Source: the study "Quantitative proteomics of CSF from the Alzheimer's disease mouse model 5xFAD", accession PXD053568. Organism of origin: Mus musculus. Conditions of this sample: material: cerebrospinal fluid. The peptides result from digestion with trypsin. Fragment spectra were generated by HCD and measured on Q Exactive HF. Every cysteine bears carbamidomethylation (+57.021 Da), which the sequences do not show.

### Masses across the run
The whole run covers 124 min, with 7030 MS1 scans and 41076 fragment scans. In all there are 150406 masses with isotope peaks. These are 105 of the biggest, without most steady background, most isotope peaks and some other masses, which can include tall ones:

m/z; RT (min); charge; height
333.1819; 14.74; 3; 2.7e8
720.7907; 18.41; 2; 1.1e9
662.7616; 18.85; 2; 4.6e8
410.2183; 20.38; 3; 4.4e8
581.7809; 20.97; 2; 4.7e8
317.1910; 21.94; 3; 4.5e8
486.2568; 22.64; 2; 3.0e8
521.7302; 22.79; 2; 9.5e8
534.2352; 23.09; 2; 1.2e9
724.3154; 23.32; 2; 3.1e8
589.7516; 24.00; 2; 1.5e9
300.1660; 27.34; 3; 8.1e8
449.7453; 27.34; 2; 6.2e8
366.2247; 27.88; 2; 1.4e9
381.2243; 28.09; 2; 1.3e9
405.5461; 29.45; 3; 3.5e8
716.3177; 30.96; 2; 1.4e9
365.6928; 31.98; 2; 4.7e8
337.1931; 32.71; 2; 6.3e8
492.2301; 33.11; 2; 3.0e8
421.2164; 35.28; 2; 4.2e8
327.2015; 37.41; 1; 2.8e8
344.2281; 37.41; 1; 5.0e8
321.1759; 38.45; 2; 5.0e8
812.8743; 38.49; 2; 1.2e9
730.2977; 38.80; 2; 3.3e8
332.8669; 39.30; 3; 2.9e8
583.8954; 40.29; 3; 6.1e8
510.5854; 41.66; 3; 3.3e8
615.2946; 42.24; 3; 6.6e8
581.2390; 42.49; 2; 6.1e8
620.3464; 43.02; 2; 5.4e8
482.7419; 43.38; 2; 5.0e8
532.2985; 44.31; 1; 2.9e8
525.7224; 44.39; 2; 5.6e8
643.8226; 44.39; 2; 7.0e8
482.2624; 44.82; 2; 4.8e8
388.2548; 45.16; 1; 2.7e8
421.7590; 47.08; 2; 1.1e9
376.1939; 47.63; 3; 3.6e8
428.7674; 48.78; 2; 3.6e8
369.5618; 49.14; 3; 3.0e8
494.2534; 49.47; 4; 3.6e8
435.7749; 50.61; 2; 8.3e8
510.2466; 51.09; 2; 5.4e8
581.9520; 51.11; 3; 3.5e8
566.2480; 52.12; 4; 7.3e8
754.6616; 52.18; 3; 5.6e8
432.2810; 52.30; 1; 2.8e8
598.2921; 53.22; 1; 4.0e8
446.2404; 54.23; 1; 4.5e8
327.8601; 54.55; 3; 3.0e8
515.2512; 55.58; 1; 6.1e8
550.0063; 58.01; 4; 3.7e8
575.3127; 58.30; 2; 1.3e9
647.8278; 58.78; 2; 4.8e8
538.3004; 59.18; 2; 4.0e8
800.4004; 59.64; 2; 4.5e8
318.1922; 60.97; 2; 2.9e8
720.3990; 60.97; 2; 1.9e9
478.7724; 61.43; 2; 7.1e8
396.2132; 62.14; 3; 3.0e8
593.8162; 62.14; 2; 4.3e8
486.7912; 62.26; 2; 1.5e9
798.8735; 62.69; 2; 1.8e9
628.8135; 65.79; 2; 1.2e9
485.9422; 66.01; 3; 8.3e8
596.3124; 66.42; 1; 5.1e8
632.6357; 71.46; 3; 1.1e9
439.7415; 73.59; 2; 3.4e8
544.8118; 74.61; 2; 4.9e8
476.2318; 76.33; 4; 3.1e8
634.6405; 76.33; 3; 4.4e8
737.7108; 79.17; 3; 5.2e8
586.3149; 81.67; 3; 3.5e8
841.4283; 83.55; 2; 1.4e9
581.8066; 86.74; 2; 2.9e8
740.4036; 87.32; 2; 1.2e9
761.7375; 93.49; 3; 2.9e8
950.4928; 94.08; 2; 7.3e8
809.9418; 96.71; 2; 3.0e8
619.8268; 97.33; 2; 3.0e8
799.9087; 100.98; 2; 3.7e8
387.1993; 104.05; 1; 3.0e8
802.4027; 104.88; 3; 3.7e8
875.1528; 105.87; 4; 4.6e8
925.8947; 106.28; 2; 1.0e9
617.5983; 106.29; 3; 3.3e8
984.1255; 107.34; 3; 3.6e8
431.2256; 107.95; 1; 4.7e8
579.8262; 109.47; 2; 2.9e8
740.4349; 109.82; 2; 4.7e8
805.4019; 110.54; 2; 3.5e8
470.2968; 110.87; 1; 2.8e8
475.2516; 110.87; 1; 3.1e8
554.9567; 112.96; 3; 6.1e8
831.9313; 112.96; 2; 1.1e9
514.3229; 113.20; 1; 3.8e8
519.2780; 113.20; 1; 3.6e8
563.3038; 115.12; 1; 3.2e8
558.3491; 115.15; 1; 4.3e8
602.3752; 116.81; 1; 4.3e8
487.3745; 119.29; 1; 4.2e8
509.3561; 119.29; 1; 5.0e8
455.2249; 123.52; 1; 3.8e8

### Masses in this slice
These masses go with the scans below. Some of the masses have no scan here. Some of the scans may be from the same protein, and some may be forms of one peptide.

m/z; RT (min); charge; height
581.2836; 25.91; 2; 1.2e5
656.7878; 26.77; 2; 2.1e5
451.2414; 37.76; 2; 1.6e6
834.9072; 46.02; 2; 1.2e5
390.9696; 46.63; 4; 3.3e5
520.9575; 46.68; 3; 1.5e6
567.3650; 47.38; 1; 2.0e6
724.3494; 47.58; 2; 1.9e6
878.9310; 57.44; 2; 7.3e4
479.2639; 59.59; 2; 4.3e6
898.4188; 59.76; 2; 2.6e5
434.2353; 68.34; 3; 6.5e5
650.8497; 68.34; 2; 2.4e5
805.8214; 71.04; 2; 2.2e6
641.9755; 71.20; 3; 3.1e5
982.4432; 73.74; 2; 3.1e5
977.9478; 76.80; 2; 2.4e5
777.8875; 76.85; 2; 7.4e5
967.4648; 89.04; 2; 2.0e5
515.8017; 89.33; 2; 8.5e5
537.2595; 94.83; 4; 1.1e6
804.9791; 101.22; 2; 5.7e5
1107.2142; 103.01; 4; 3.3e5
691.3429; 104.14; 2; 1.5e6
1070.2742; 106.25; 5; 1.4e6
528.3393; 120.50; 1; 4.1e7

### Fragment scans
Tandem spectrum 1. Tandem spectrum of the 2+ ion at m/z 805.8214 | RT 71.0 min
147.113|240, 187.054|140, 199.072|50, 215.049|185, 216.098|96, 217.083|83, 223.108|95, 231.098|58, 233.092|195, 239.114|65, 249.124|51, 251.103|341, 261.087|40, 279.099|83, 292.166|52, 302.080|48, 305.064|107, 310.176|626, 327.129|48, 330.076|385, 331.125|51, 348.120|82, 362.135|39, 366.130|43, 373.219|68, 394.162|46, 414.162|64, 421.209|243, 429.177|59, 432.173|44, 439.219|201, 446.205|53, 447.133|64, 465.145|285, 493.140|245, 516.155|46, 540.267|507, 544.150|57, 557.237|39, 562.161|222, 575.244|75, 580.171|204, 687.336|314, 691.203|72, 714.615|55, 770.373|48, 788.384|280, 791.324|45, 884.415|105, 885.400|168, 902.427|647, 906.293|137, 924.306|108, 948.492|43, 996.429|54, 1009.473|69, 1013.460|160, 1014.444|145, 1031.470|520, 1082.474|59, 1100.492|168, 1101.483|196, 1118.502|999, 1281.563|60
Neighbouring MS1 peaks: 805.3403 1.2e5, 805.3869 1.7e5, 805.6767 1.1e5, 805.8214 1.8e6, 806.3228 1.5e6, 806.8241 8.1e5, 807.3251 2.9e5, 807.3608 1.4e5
First choice: unidentified

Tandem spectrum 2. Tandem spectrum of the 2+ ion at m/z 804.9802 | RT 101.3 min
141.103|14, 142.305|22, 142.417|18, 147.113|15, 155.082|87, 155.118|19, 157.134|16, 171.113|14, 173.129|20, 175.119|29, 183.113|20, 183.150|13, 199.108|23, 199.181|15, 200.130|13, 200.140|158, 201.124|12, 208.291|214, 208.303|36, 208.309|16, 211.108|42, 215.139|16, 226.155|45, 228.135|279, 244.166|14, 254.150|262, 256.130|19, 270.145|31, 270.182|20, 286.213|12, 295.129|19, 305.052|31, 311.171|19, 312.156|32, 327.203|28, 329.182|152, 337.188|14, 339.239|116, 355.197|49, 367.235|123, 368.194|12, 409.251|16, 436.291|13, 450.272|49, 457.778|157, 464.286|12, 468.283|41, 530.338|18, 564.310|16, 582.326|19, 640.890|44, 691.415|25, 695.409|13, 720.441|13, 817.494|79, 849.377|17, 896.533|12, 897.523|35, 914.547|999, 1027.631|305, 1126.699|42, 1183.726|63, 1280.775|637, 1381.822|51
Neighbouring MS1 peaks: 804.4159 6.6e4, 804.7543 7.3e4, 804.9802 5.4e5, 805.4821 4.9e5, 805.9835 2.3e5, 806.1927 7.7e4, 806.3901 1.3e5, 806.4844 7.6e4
First choice: NITPGVLPPAYIVVR
Confidence: confident, 99%
Interpreted peaks:
m/z 175.119: y1
m/z 720.441: y6
m/z 817.494: y7
m/z 409.251: y7^2
m/z 914.547: y8
m/z 457.778: y8^2
m/z 1027.631: y9
m/z 1126.699: y10
m/z 1183.726: y11
m/z 1280.775: y12
m/z 640.890: y12^2
m/z 1381.822: y13
m/z 691.415: y13^2
m/z 228.135: b2
m/z 329.182: b3
m/z 582.326: b6
m/z 695.409: b7
m/z 897.523: y8-NH3
m/z 211.108: b2-NH3
m/z 311.171: b3-H2O
m/z 312.156: b3-NH3
m/z 564.310: b6-H2O
m/z 200.140: a2
m/z 155.082: internal-PG
m/z 171.113: internal-TP-CO
m/z 199.108: internal-TP
m/z 215.139: internal-IT
m/z 254.150: internal-PGV
m/z 256.130: internal-TPG
m/z 270.182: internal-GVL
m/z 355.197: internal-TPGV
m/z 367.235: internal-PGVL
m/z 464.286: internal-PGVLP

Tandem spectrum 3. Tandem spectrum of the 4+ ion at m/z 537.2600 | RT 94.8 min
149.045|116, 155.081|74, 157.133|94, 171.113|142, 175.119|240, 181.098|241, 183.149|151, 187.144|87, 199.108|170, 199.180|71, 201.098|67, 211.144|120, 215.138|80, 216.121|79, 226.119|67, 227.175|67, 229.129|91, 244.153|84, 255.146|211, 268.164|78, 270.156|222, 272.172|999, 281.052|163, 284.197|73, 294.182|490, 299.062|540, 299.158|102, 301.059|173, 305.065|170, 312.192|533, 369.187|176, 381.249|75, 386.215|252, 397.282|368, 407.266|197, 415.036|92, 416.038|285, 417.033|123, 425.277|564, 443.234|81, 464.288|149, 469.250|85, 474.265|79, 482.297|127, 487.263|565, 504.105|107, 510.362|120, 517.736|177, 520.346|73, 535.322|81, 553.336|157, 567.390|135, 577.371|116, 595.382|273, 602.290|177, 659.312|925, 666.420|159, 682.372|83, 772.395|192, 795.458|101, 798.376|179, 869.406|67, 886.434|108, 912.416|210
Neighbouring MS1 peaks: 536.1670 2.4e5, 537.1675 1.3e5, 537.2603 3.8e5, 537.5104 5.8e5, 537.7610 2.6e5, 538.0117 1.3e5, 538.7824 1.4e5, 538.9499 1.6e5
First choice: no peptide assigned

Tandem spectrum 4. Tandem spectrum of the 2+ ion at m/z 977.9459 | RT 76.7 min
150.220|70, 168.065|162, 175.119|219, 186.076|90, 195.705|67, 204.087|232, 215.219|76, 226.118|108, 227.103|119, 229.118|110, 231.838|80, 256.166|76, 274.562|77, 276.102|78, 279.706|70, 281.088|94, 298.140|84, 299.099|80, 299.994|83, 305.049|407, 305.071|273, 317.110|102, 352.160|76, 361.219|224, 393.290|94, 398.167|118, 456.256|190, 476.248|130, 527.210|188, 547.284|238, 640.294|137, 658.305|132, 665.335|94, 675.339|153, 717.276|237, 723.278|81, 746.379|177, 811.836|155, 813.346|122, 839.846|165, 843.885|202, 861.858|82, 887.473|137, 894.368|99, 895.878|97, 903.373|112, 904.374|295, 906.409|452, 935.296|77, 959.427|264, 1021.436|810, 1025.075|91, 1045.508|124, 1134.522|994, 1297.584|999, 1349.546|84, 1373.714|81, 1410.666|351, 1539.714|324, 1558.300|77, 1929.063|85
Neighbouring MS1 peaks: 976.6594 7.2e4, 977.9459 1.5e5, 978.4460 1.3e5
First choice: GDGSVELYLDCAQADSVR
Confidence: confident, 99%
Interpreted peaks:
m/z 175.119: y1
m/z 361.219: y3
m/z 476.248: y4
m/z 547.284: y5
m/z 675.339: y6
m/z 746.379: y7
m/z 906.409: y8
m/z 1021.436: y9
m/z 1134.522: y10
m/z 1297.584: y11
m/z 1410.666: y12
m/z 1539.714: y13
m/z 317.110: b4
m/z 658.305: b7
m/z 299.099: b4-H2O
m/z 398.167: b5-H2O
m/z 527.210: b6-H2O
m/z 640.294: b7-H2O
m/z 229.118: internal-VE

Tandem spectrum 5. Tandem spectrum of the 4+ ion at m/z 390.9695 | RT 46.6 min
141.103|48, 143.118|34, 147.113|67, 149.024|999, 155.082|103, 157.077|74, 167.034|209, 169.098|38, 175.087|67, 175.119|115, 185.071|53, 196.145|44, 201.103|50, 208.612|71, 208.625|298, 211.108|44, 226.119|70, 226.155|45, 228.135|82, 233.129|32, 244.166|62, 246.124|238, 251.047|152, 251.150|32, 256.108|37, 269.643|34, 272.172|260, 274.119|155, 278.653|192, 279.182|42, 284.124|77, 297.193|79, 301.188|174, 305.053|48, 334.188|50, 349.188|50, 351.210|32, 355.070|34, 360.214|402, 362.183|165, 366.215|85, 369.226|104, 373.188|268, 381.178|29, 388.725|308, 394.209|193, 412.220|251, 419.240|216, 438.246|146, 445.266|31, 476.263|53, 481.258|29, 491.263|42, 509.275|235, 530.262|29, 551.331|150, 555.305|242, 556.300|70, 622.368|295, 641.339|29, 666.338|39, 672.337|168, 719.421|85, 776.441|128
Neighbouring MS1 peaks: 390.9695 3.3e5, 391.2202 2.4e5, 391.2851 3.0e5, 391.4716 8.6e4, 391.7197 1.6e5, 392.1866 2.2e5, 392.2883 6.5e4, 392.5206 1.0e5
First choice: KPADPYLGPALHGPK
Confidence: confident, 99%
Interpreted peaks:
m/z 147.113: y1
m/z 244.166: y2
m/z 301.188: y3
m/z 438.246: y4
m/z 551.331: y5
m/z 622.368: y6
m/z 719.421: y7
m/z 360.214: y7^2
m/z 776.441: y8
m/z 388.725: y8^2
m/z 445.266: y9^2
m/z 226.155: b2
m/z 297.193: b3
m/z 412.220: b4
m/z 509.275: b5
m/z 672.337: b6
m/z 279.182: b3-H2O
m/z 394.209: b4-H2O
m/z 491.263: b5-H2O
m/z 226.119: internal-GPA
m/z 284.124: internal-PAD
m/z 381.178: internal-PADP
m/z 419.240: internal-PALH
m/z 476.263: internal-PALHG

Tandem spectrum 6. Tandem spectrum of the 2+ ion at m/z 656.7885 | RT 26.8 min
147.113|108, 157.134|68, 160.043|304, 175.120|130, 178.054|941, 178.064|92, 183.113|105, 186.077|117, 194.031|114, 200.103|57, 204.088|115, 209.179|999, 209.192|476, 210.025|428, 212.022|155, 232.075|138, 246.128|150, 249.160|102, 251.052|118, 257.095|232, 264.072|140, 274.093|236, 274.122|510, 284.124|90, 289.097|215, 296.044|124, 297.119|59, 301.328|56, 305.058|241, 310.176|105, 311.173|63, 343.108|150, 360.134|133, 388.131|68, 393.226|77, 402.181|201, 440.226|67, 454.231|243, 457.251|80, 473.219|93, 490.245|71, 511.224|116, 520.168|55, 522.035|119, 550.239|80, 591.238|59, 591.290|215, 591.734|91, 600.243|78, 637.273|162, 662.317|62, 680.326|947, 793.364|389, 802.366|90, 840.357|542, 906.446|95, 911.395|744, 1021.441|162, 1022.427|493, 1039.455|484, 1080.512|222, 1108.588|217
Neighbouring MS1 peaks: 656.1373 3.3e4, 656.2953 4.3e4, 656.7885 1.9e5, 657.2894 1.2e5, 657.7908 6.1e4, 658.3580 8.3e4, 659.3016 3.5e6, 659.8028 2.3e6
First choice: LCQACPEGSYK
Confidence: confident, 99%
Interpreted peaks:
m/z 147.113: y1
m/z 310.176: y2
m/z 454.231: y4
m/z 680.326: y6
m/z 840.357: y7
m/z 911.395: y8
m/z 1039.455: y9
m/z 600.243: y10^2
m/z 274.122: b2
m/z 402.181: b3
m/z 473.219: b4
m/z 662.317: y6-H2O
m/z 1021.441: y9-H2O
m/z 1022.427: y9-NH3
m/z 511.224: y9-H2O^2
m/z 591.238: y10-H2O^2
m/z 591.734: y10-NH3^2
m/z 246.128: a2
m/z 284.124: internal-PEG
m/z 360.134: internal-CQA
m/z 520.168: internal-CQAC

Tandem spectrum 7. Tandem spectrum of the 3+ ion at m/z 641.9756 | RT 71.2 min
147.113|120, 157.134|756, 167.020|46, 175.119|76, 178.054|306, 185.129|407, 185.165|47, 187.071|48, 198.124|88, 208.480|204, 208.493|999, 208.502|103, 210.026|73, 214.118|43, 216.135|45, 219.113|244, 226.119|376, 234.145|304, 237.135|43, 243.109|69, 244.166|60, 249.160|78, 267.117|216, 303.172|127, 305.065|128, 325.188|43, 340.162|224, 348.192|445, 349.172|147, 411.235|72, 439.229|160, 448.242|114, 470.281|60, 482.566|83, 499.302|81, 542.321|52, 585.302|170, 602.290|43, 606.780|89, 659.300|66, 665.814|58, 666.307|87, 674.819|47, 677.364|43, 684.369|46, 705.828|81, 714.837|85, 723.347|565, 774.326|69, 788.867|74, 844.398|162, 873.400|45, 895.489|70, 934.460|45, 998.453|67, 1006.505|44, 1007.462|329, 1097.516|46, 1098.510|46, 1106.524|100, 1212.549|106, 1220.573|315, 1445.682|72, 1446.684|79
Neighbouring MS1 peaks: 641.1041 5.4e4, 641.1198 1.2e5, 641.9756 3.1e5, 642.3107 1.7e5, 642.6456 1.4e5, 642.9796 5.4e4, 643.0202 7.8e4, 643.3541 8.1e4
First choice: AIYMPQNVYCVHVDSK
Confidence: confident, 99%
Interpreted peaks:
m/z 147.113: y1
m/z 234.145: y2
m/z 349.172: y3
m/z 448.242: y4
m/z 585.302: y5
m/z 684.369: y6
m/z 844.398: y7
m/z 1007.462: y8
m/z 1106.524: y9
m/z 1220.573: y10
m/z 674.819: y11^2
m/z 1445.682: y12
m/z 723.347: y12^2
m/z 788.867: y13^2
m/z 185.129: b2
m/z 348.192: b3
m/z 216.135: y2-H2O
m/z 665.814: y11-H2O^2
m/z 666.307: y11-NH3^2
m/z 714.837: y12-NH3^2
m/z 157.134: a2
m/z 198.124: internal-PQ-CO
m/z 214.118: internal-NV
m/z 226.119: internal-PQ
m/z 237.135: internal-VH
m/z 243.109: internal-QN
m/z 340.162: internal-PQN
m/z 439.229: internal-PQNV
m/z 602.290: internal-PQNVY
m/z 1446.684: y12+i

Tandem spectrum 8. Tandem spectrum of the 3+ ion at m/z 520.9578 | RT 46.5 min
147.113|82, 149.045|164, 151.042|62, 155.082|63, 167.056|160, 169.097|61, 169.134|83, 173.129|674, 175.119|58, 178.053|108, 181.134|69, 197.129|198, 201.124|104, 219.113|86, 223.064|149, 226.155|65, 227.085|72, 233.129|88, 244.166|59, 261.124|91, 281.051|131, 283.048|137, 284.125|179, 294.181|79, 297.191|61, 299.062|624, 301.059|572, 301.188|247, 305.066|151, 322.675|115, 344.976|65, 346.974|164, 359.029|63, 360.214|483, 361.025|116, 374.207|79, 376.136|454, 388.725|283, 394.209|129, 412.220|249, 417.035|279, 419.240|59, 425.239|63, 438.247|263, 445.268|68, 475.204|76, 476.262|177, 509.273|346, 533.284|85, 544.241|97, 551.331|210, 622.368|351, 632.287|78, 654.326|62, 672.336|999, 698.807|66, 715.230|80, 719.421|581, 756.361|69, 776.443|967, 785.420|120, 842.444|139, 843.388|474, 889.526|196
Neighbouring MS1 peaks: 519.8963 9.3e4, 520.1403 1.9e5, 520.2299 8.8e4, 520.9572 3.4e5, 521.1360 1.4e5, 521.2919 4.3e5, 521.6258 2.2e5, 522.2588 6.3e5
Same neutral mass as scan 5, in a different charge state and at about the same time. Recurring here: scan 5's y4, y5, y6, y7, y7^2, y8, y8^2 and y9^2.
First choice: KPADPYLGPALHGPK
Confidence: confident, 99%
Interpreted peaks:
m/z 147.113: y1
m/z 244.166: y2
m/z 301.188: y3
m/z 438.247: y4
m/z 551.331: y5
m/z 622.368: y6
m/z 719.421: y7
m/z 360.214: y7^2
m/z 776.443: y8
m/z 388.725: y8^2
m/z 889.526: y9
m/z 445.268: y9^2
m/z 226.155: b2
m/z 297.191: b3
m/z 412.220: b4
m/z 509.273: b5
m/z 672.336: b6
m/z 785.420: b7
m/z 842.444: b8
m/z 394.209: b4-H2O
m/z 654.326: b6-H2O
m/z 155.082: internal-GP
m/z 169.097: internal-PA
m/z 233.129: internal-PY-CO
m/z 261.124: internal-PY
m/z 284.125: internal-PAD
m/z 374.207: internal-PYL
m/z 419.240: internal-PALH
m/z 476.262: internal-PALHG
m/z 544.241: internal-PADPY

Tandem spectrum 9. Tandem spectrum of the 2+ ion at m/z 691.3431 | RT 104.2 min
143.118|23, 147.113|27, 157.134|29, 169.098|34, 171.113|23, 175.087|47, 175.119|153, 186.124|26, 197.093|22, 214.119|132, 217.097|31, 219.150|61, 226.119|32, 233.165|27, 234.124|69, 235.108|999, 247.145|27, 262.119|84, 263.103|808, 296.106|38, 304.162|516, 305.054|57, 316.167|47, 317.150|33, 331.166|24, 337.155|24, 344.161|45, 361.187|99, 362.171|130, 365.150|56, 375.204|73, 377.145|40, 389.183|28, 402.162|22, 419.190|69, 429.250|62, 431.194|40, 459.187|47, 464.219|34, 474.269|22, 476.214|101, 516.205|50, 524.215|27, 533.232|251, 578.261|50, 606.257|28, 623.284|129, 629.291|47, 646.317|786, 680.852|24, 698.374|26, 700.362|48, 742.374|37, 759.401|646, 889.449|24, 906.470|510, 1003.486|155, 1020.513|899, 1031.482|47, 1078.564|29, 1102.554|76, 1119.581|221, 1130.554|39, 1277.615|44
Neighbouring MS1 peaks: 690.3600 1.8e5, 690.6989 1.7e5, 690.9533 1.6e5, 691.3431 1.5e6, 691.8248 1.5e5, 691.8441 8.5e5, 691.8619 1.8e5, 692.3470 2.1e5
First choice: DFVNFILNDER
Confidence: confident, 99%
Interpreted peaks:
m/z 175.119: y1
m/z 304.162: y2
m/z 419.190: y3
m/z 533.232: y4
m/z 646.317: y5
m/z 759.401: y6
m/z 906.470: y7
m/z 1020.513: y8
m/z 1119.581: y9
m/z 263.103: b2
m/z 362.171: b3
m/z 476.214: b4
m/z 623.284: b5
m/z 402.162: y3-NH3
m/z 516.205: y4-NH3
m/z 629.291: y5-NH3
m/z 742.374: y6-NH3
m/z 889.449: y7-NH3
m/z 1003.486: y8-NH3
m/z 1102.554: y9-NH3
m/z 344.161: b3-H2O
m/z 459.187: b4-NH3
m/z 606.257: b5-NH3
m/z 235.108: a2
m/z 186.124: internal-VN-CO
m/z 214.119: internal-VN
m/z 219.150: internal-FV-CO
m/z 234.124: internal-NF-CO
m/z 247.145: internal-FV
m/z 262.119: internal-NF
m/z 361.187: internal-FVN
m/z 375.204: internal-NFI
m/z 474.269: internal-VNFI

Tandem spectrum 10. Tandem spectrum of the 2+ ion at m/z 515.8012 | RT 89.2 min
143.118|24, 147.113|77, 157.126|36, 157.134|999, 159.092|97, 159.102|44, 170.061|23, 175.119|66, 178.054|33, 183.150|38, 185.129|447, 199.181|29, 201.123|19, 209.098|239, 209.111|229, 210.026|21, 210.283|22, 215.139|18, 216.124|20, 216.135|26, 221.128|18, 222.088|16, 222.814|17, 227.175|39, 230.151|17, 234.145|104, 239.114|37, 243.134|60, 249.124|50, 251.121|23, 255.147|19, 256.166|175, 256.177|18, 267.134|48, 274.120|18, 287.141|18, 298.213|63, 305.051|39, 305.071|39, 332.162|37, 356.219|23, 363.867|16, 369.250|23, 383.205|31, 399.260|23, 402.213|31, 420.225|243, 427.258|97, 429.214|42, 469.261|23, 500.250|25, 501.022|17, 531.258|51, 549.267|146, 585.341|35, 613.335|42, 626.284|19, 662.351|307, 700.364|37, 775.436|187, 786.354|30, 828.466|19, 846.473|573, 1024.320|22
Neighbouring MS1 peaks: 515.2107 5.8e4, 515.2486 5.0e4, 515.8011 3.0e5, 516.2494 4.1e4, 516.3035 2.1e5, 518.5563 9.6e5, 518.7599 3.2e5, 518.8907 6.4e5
First choice: AIALLEWSK
Confidence: confident, 99%
Interpreted peaks:
m/z 147.113: y1
m/z 234.145: y2
m/z 420.225: y3
m/z 549.267: y4
m/z 662.351: y5
m/z 775.436: y6
m/z 846.473: y7
m/z 185.129: b2
m/z 256.166: b3
m/z 369.250: b4
m/z 216.135: y2-H2O
m/z 402.213: y3-H2O
m/z 531.258: y4-H2O
m/z 828.466: y7-H2O
m/z 157.134: a2
m/z 199.181: internal-LL-CO
m/z 215.139: internal-LE-CO
m/z 227.175: internal-LL
m/z 243.134: internal-LE
m/z 274.120: internal-WS
m/z 298.213: internal-IAL
m/z 356.219: internal-LLE
m/z 427.258: internal-ALLE
m/z 429.214: internal-LEW
m/z 159.092: imm(W)

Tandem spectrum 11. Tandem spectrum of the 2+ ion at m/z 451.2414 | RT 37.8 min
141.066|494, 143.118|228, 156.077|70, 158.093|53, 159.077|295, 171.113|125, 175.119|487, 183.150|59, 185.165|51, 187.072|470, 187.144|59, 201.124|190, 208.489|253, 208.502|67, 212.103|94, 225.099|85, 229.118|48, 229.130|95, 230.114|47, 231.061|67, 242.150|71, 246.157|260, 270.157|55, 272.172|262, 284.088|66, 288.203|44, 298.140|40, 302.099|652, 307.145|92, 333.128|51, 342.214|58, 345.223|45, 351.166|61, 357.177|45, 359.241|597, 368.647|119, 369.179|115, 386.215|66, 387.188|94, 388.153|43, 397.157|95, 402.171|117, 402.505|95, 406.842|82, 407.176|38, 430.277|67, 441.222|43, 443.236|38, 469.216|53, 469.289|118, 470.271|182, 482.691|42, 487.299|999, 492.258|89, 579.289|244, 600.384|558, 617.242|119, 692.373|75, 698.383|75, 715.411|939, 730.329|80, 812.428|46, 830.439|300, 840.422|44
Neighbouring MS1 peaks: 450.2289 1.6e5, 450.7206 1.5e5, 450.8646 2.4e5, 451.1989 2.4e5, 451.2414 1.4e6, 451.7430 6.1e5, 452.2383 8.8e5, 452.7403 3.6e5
First choice: ADDLQLAR
Confidence: confident, 99%
Interpreted peaks:
m/z 175.119: y1
m/z 246.157: y2
m/z 359.241: y3
m/z 487.299: y4
m/z 600.384: y5
m/z 715.411: y6
m/z 830.439: y7
m/z 187.072: b2
m/z 302.099: b3
m/z 158.093: y1-NH3
m/z 229.130: y2-NH3
m/z 342.214: y3-NH3
m/z 469.289: y4-H2O
m/z 470.271: y4-NH3
m/z 698.383: y6-NH3
m/z 812.428: y7-H2O
m/z 284.088: b3-H2O
m/z 159.077: a2
m/z 201.124: internal-DL-CO
m/z 229.118: internal-DL
m/z 231.061: internal-DD
m/z 242.150: internal-LQ
m/z 357.177: internal-DLQ

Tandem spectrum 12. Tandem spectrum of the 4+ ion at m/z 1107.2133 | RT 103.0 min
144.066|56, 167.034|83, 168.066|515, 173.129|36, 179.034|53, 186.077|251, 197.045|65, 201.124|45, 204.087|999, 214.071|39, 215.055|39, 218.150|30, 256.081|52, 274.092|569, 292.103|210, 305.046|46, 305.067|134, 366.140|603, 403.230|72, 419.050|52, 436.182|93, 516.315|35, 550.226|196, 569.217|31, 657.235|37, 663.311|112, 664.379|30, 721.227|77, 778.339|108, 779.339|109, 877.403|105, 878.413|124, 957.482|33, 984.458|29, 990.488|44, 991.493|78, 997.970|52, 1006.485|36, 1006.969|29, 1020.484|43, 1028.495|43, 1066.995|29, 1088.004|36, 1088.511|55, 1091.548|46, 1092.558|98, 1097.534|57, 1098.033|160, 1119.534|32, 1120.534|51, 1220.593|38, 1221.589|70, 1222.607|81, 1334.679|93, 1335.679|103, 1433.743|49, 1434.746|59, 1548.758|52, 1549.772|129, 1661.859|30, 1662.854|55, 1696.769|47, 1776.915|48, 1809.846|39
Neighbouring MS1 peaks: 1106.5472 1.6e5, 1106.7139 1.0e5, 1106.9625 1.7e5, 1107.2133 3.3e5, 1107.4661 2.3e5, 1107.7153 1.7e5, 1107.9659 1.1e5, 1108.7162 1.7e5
First choice: none found

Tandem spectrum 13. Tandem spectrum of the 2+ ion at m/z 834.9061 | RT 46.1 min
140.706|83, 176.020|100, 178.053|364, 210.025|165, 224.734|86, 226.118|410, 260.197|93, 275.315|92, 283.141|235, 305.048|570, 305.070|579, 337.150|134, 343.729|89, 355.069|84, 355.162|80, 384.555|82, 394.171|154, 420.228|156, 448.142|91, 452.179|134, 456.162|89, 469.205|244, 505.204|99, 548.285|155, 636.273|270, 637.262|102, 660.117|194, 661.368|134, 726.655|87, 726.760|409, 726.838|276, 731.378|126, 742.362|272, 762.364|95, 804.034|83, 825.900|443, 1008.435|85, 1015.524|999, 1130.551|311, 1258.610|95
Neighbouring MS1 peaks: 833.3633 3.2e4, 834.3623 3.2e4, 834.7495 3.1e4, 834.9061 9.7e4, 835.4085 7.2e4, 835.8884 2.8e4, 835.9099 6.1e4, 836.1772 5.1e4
First choice: QGPQQDPQELQCIK
Confidence: confident, 99%
Interpreted peaks:
m/z 260.197: y2
m/z 420.228: y3
m/z 548.285: y4
m/z 661.368: y5
m/z 1015.524: y8
m/z 1130.551: y9
m/z 1258.610: y10
m/z 742.362: y12^2
m/z 283.141: b3
m/z 1008.435: b9
m/z 762.364: y13-NH3^2
m/z 394.171: b4-NH3
m/z 636.273: b6-H2O
m/z 637.262: b6-NH3
m/z 825.900: prec-H2O^2
m/z 226.118: internal-PQ
m/z 337.150: internal-PQE-H2O
m/z 355.162: internal-PQE
m/z 469.205: internal-PQQD

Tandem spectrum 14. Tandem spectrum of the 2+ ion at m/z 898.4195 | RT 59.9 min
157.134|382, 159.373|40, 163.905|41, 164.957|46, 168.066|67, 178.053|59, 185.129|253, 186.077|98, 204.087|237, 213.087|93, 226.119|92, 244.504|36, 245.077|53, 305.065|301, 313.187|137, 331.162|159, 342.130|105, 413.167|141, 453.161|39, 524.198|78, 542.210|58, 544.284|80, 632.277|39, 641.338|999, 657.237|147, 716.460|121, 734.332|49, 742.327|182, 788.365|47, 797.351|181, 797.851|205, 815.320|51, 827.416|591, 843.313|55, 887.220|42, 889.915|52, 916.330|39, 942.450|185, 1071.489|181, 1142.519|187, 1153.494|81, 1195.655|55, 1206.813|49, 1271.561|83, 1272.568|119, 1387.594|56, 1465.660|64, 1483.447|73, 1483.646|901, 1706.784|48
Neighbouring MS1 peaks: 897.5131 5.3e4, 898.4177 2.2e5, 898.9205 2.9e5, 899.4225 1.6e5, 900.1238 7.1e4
First choice: ALQPDEAEDWPGRPQS
Confidence: confident, 99%
Interpreted peaks:
m/z 331.162: y3
m/z 544.284: y5
m/z 641.338: y6
m/z 827.416: y7
m/z 942.450: y8
m/z 1071.489: y9
m/z 1142.519: y10
m/z 1271.561: y11
m/z 1483.646: y13
m/z 742.327: y13^2
m/z 185.129: b2
m/z 313.187: b3
m/z 1465.660: b13
m/z 797.351: y14-H2O^2
m/z 1706.784: y15-H2O
m/z 157.134: a2
m/z 213.087: internal-PD
m/z 226.119: internal-QP
m/z 245.077: internal-DE
m/z 342.130: internal-PDE
m/z 413.167: internal-PDEA
m/z 542.210: internal-PDEAE
m/z 657.237: internal-PDEAED
m/z 797.851: y14-H2O^2+i
m/z 1272.568: y11+i

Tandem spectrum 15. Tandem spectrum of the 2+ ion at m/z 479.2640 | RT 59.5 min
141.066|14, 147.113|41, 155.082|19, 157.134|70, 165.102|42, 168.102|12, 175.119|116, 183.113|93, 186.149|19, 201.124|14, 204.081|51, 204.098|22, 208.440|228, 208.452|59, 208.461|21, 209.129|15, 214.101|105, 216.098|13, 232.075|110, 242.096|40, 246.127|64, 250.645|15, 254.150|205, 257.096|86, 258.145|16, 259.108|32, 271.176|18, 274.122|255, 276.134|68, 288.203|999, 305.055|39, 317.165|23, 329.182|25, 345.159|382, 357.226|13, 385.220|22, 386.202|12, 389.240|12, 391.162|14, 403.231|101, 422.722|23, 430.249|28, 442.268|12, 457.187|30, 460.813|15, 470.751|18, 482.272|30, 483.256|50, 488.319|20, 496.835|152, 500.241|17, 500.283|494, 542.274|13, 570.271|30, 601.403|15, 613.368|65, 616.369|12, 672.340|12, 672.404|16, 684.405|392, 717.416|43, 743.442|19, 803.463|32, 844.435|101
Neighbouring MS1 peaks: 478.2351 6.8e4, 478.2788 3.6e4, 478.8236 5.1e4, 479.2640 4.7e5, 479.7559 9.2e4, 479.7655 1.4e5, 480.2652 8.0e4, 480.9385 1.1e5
First choice: unassigned

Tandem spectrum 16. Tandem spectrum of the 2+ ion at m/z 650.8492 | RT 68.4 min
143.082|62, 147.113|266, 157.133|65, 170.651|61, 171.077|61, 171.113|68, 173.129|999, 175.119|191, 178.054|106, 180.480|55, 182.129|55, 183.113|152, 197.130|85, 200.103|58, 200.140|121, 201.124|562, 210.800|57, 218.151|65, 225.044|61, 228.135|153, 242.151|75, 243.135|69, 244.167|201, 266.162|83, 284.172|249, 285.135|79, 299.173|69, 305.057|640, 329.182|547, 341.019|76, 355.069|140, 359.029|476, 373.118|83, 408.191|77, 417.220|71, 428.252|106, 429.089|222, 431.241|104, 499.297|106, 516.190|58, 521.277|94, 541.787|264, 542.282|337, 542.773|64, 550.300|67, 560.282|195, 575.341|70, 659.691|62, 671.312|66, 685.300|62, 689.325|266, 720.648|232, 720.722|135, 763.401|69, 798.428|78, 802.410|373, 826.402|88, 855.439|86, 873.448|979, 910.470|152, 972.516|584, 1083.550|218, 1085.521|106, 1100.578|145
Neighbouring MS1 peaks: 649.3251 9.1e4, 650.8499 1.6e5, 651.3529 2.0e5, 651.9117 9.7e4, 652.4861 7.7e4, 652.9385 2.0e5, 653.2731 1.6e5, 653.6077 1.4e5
First choice: SLQVALEEFHK
Confidence: confident, 99%
Interpreted peaks:
m/z 147.113: y1
m/z 284.172: y2
m/z 431.241: y3
m/z 560.282: y4
m/z 689.325: y5
m/z 802.410: y6
m/z 873.448: y7
m/z 972.516: y8
m/z 1100.578: y9
m/z 201.124: b2
m/z 329.182: b3
m/z 428.252: b4
m/z 266.162: y2-H2O
m/z 671.312: y5-H2O
m/z 855.439: y7-H2O
m/z 1083.550: y9-NH3
m/z 541.787: y9-H2O^2
m/z 183.113: b2-H2O
m/z 173.129: a2
m/z 171.113: internal-VA
m/z 200.140: internal-QV-CO
m/z 228.135: internal-QV
m/z 242.151: internal-LQ
m/z 243.135: internal-LE
m/z 285.135: internal-FH
m/z 299.173: internal-QVA

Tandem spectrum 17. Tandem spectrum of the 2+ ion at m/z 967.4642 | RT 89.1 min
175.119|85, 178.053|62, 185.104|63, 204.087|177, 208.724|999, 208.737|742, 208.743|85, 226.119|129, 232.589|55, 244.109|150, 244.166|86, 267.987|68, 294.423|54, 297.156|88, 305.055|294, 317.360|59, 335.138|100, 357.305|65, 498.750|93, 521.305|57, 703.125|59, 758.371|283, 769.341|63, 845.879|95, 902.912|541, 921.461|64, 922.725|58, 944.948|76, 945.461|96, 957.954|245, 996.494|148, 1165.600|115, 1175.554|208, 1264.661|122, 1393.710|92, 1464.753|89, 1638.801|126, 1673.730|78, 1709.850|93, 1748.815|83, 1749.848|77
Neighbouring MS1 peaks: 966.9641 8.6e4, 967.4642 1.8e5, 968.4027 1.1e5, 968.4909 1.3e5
First choice: no confident match

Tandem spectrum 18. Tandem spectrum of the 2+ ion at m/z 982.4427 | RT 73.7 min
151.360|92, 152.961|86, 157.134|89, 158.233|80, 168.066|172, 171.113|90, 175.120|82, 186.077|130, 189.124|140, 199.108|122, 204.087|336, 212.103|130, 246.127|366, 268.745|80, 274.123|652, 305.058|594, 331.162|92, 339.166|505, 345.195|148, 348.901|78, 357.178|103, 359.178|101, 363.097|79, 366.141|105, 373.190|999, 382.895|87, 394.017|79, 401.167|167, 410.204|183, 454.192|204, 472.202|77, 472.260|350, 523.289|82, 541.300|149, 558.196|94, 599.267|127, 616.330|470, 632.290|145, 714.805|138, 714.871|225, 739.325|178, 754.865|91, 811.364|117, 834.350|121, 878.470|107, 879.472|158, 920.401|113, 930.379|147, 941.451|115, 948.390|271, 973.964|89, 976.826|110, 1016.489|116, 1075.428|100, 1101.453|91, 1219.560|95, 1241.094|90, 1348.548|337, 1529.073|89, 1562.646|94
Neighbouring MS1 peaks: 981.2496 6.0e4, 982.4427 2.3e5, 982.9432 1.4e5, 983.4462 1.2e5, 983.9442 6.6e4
First choice: CLVVCDSNPTSDPTGTALG
Confidence: probable, 90%
Interpreted peaks:
m/z 189.124: y2
m/z 616.330: y7
m/z 1016.489: y11
m/z 274.123: b2
m/z 373.190: b3
m/z 472.260: b4
m/z 632.290: b5
m/z 834.350: b7
m/z 948.390: b8
m/z 1348.548: b12
m/z 171.113: y2-H2O
m/z 930.379: b8-H2O
m/z 246.127: a2
m/z 345.195: a3
m/z 920.401: a8
m/z 331.162: internal-TGTA
m/z 357.178: internal-PTGT
m/z 359.178: internal-VVC
m/z 363.097: internal-CDS
m/z 401.167: internal-PTSD
m/z 541.300: internal-PTGTAL
m/z 599.267: internal-PTSDPT

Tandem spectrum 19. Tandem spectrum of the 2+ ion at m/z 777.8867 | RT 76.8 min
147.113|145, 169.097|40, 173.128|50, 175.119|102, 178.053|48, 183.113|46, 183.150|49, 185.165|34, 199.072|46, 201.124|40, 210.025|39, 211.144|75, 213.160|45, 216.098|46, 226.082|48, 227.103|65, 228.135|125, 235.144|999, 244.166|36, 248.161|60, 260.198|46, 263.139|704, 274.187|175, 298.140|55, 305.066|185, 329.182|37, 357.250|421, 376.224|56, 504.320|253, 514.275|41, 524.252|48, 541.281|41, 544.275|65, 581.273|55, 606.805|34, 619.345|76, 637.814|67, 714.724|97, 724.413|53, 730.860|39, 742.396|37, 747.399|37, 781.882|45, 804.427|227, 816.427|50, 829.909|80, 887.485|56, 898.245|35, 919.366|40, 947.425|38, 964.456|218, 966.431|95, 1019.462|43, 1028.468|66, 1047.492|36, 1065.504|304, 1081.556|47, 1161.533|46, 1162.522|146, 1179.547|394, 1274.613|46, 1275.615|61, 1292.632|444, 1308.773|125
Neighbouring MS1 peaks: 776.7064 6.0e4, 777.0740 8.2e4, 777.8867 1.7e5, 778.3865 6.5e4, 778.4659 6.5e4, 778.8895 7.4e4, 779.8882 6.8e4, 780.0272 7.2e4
First choice: YVLNTCGQDFPLK
Confidence: confident, 99%
Interpreted peaks:
m/z 147.113: y1
m/z 260.198: y2
m/z 357.250: y3
m/z 504.320: y4
m/z 619.345: y5
m/z 747.399: y6
m/z 804.427: y7
m/z 964.456: y8
m/z 1065.504: y9
m/z 1179.547: y10
m/z 1292.632: y11
m/z 263.139: b2
m/z 376.224: b3
m/z 947.425: y8-NH3
m/z 1047.492: y9-H2O
m/z 524.252: y9-H2O^2
m/z 1161.533: y10-H2O
m/z 1162.522: y10-NH3
m/z 581.273: y10-H2O^2
m/z 1274.613: y11-H2O
m/z 1275.615: y11-NH3
m/z 637.814: y11-H2O^2
m/z 235.144: a2
m/z 183.150: internal-PL-CO
m/z 185.165: internal-VL-CO
m/z 211.144: internal-PL
m/z 213.160: internal-VL
m/z 216.098: internal-NT
m/z 228.135: internal-LN
m/z 329.182: internal-LNT

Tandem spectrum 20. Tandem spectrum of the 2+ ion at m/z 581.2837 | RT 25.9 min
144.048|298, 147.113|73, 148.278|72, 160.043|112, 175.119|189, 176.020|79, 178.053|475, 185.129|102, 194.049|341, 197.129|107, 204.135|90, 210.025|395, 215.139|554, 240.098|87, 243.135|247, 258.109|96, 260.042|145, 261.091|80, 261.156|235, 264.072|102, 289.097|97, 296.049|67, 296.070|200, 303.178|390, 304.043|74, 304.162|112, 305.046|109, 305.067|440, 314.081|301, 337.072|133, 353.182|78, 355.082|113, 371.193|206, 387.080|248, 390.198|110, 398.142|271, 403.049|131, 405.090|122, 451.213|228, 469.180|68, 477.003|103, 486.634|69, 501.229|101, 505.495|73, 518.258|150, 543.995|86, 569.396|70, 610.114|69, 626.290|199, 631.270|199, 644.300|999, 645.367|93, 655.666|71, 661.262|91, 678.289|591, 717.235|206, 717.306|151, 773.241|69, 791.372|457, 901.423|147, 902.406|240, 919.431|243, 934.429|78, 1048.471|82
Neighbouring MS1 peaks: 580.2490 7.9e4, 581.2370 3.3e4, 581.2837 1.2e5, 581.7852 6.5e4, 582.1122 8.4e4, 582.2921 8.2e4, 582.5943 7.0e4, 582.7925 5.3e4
First choice: LEQLCQEGGK
Confidence: confident, 99%
Interpreted peaks:
m/z 147.113: y1
m/z 204.135: y2
m/z 261.156: y3
m/z 390.198: y4
m/z 518.258: y5
m/z 678.289: y6
m/z 791.372: y7
m/z 919.431: y8
m/z 1048.471: y9
m/z 243.135: b2
m/z 371.193: b3
m/z 501.229: y5-NH3
m/z 661.262: y6-NH3
m/z 902.406: y8-NH3
m/z 451.213: y8-H2O^2
m/z 353.182: b3-H2O
m/z 215.139: a2
m/z 240.098: internal-EQ-H2O
m/z 258.109: internal-EQ
m/z 289.097: internal-CQ

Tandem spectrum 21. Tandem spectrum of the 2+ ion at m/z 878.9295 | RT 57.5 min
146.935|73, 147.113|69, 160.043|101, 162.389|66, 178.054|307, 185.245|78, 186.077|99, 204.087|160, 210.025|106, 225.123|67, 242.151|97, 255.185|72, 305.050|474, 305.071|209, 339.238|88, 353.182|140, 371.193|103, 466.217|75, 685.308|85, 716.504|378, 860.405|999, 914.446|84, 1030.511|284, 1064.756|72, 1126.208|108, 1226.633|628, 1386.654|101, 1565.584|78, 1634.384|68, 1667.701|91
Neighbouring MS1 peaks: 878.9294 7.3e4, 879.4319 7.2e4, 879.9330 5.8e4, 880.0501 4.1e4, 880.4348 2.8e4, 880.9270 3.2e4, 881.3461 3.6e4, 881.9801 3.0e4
First choice: ELQCPVGIPCQQTAR
Confidence: probable, 90%
Interpreted peaks:
m/z 860.405: y7
m/z 1030.511: y9
m/z 1226.633: y11
m/z 1386.654: y12
m/z 371.193: b3
m/z 225.123: b2-H2O
m/z 353.182: b3-H2O
m/z 242.151: internal-LQ

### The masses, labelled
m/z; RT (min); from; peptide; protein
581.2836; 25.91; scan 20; LEQLCQEGGK; Notch3
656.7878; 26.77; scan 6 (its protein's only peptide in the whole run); LCQACPEGSYK; Ephb6 (rests on one peptide)
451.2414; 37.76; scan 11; ADDLQLAR; Prrt3
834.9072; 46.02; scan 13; QGPQQDPQELQCIK; a variant or close relative of Rarres2
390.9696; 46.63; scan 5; KPADPYLGPALHGPK; Prrt3
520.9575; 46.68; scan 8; KPADPYLGPALHGPK; Prrt3
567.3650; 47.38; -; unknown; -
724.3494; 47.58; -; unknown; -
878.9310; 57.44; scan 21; ELQCPVGIPCQQTAR; Notch3
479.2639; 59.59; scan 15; unknown; -
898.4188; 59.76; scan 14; ALQPDEAEDWPGRPQS; Prrt3
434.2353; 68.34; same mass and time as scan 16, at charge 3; SLQVALEEFHK; Rarres2
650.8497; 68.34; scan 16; SLQVALEEFHK; Rarres2
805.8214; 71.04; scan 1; unknown; -
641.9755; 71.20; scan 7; AIYMPQNVYCVHVDSK; Gcnt2
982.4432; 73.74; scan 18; CLVVCDSNPTSDPTGTALG; Cbln1
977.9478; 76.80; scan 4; GDGSVELYLDCAQADSVR; Thbs4
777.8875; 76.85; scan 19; YVLNTCGQDFPLK; Gcnt2
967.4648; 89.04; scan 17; unknown; -
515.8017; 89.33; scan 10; AIALLEWSK; Gcnt2
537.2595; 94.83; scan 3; unknown; -
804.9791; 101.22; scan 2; NITPGVLPPAYIVVR; Gcnt2
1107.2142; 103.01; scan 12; unknown; -
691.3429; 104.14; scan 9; DFVNFILNDER; Gcnt2
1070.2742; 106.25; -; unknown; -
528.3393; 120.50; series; probably a PEG-type polymer or detergent, one of a series 44.026 Da apart in neutral mass; -

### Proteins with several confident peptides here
- Scans 2, 7, 9, 10 and 19: 5 peptides of Glucosaminyl (N-acetyl) transferase 2 (I blood group) (Gcnt2, Q7TPQ8). These scans cover residues 114-129, 184-196, 212-226 and 270-289 of its 401 residues.
- Scans 5, 8, 11 and 14: 3 peptides of Proline-rich transmembrane protein 3 (Prrt3, Q6PE13). These scans cover residues 76-90, 103-110 and 377-392 of its 971 residues.
- Scans 13 and 16: 2 peptides of Retinoic acid receptor responder protein 2 (Rarres2, Q9DD06) or of its close relatives.
- Scans 20 and 21: 2 peptides of Neurogenic locus notch homolog protein 3 (Notch3, Q61982). These scans cover residues 1052-1061 and 1296-1310 of its 2318 residues.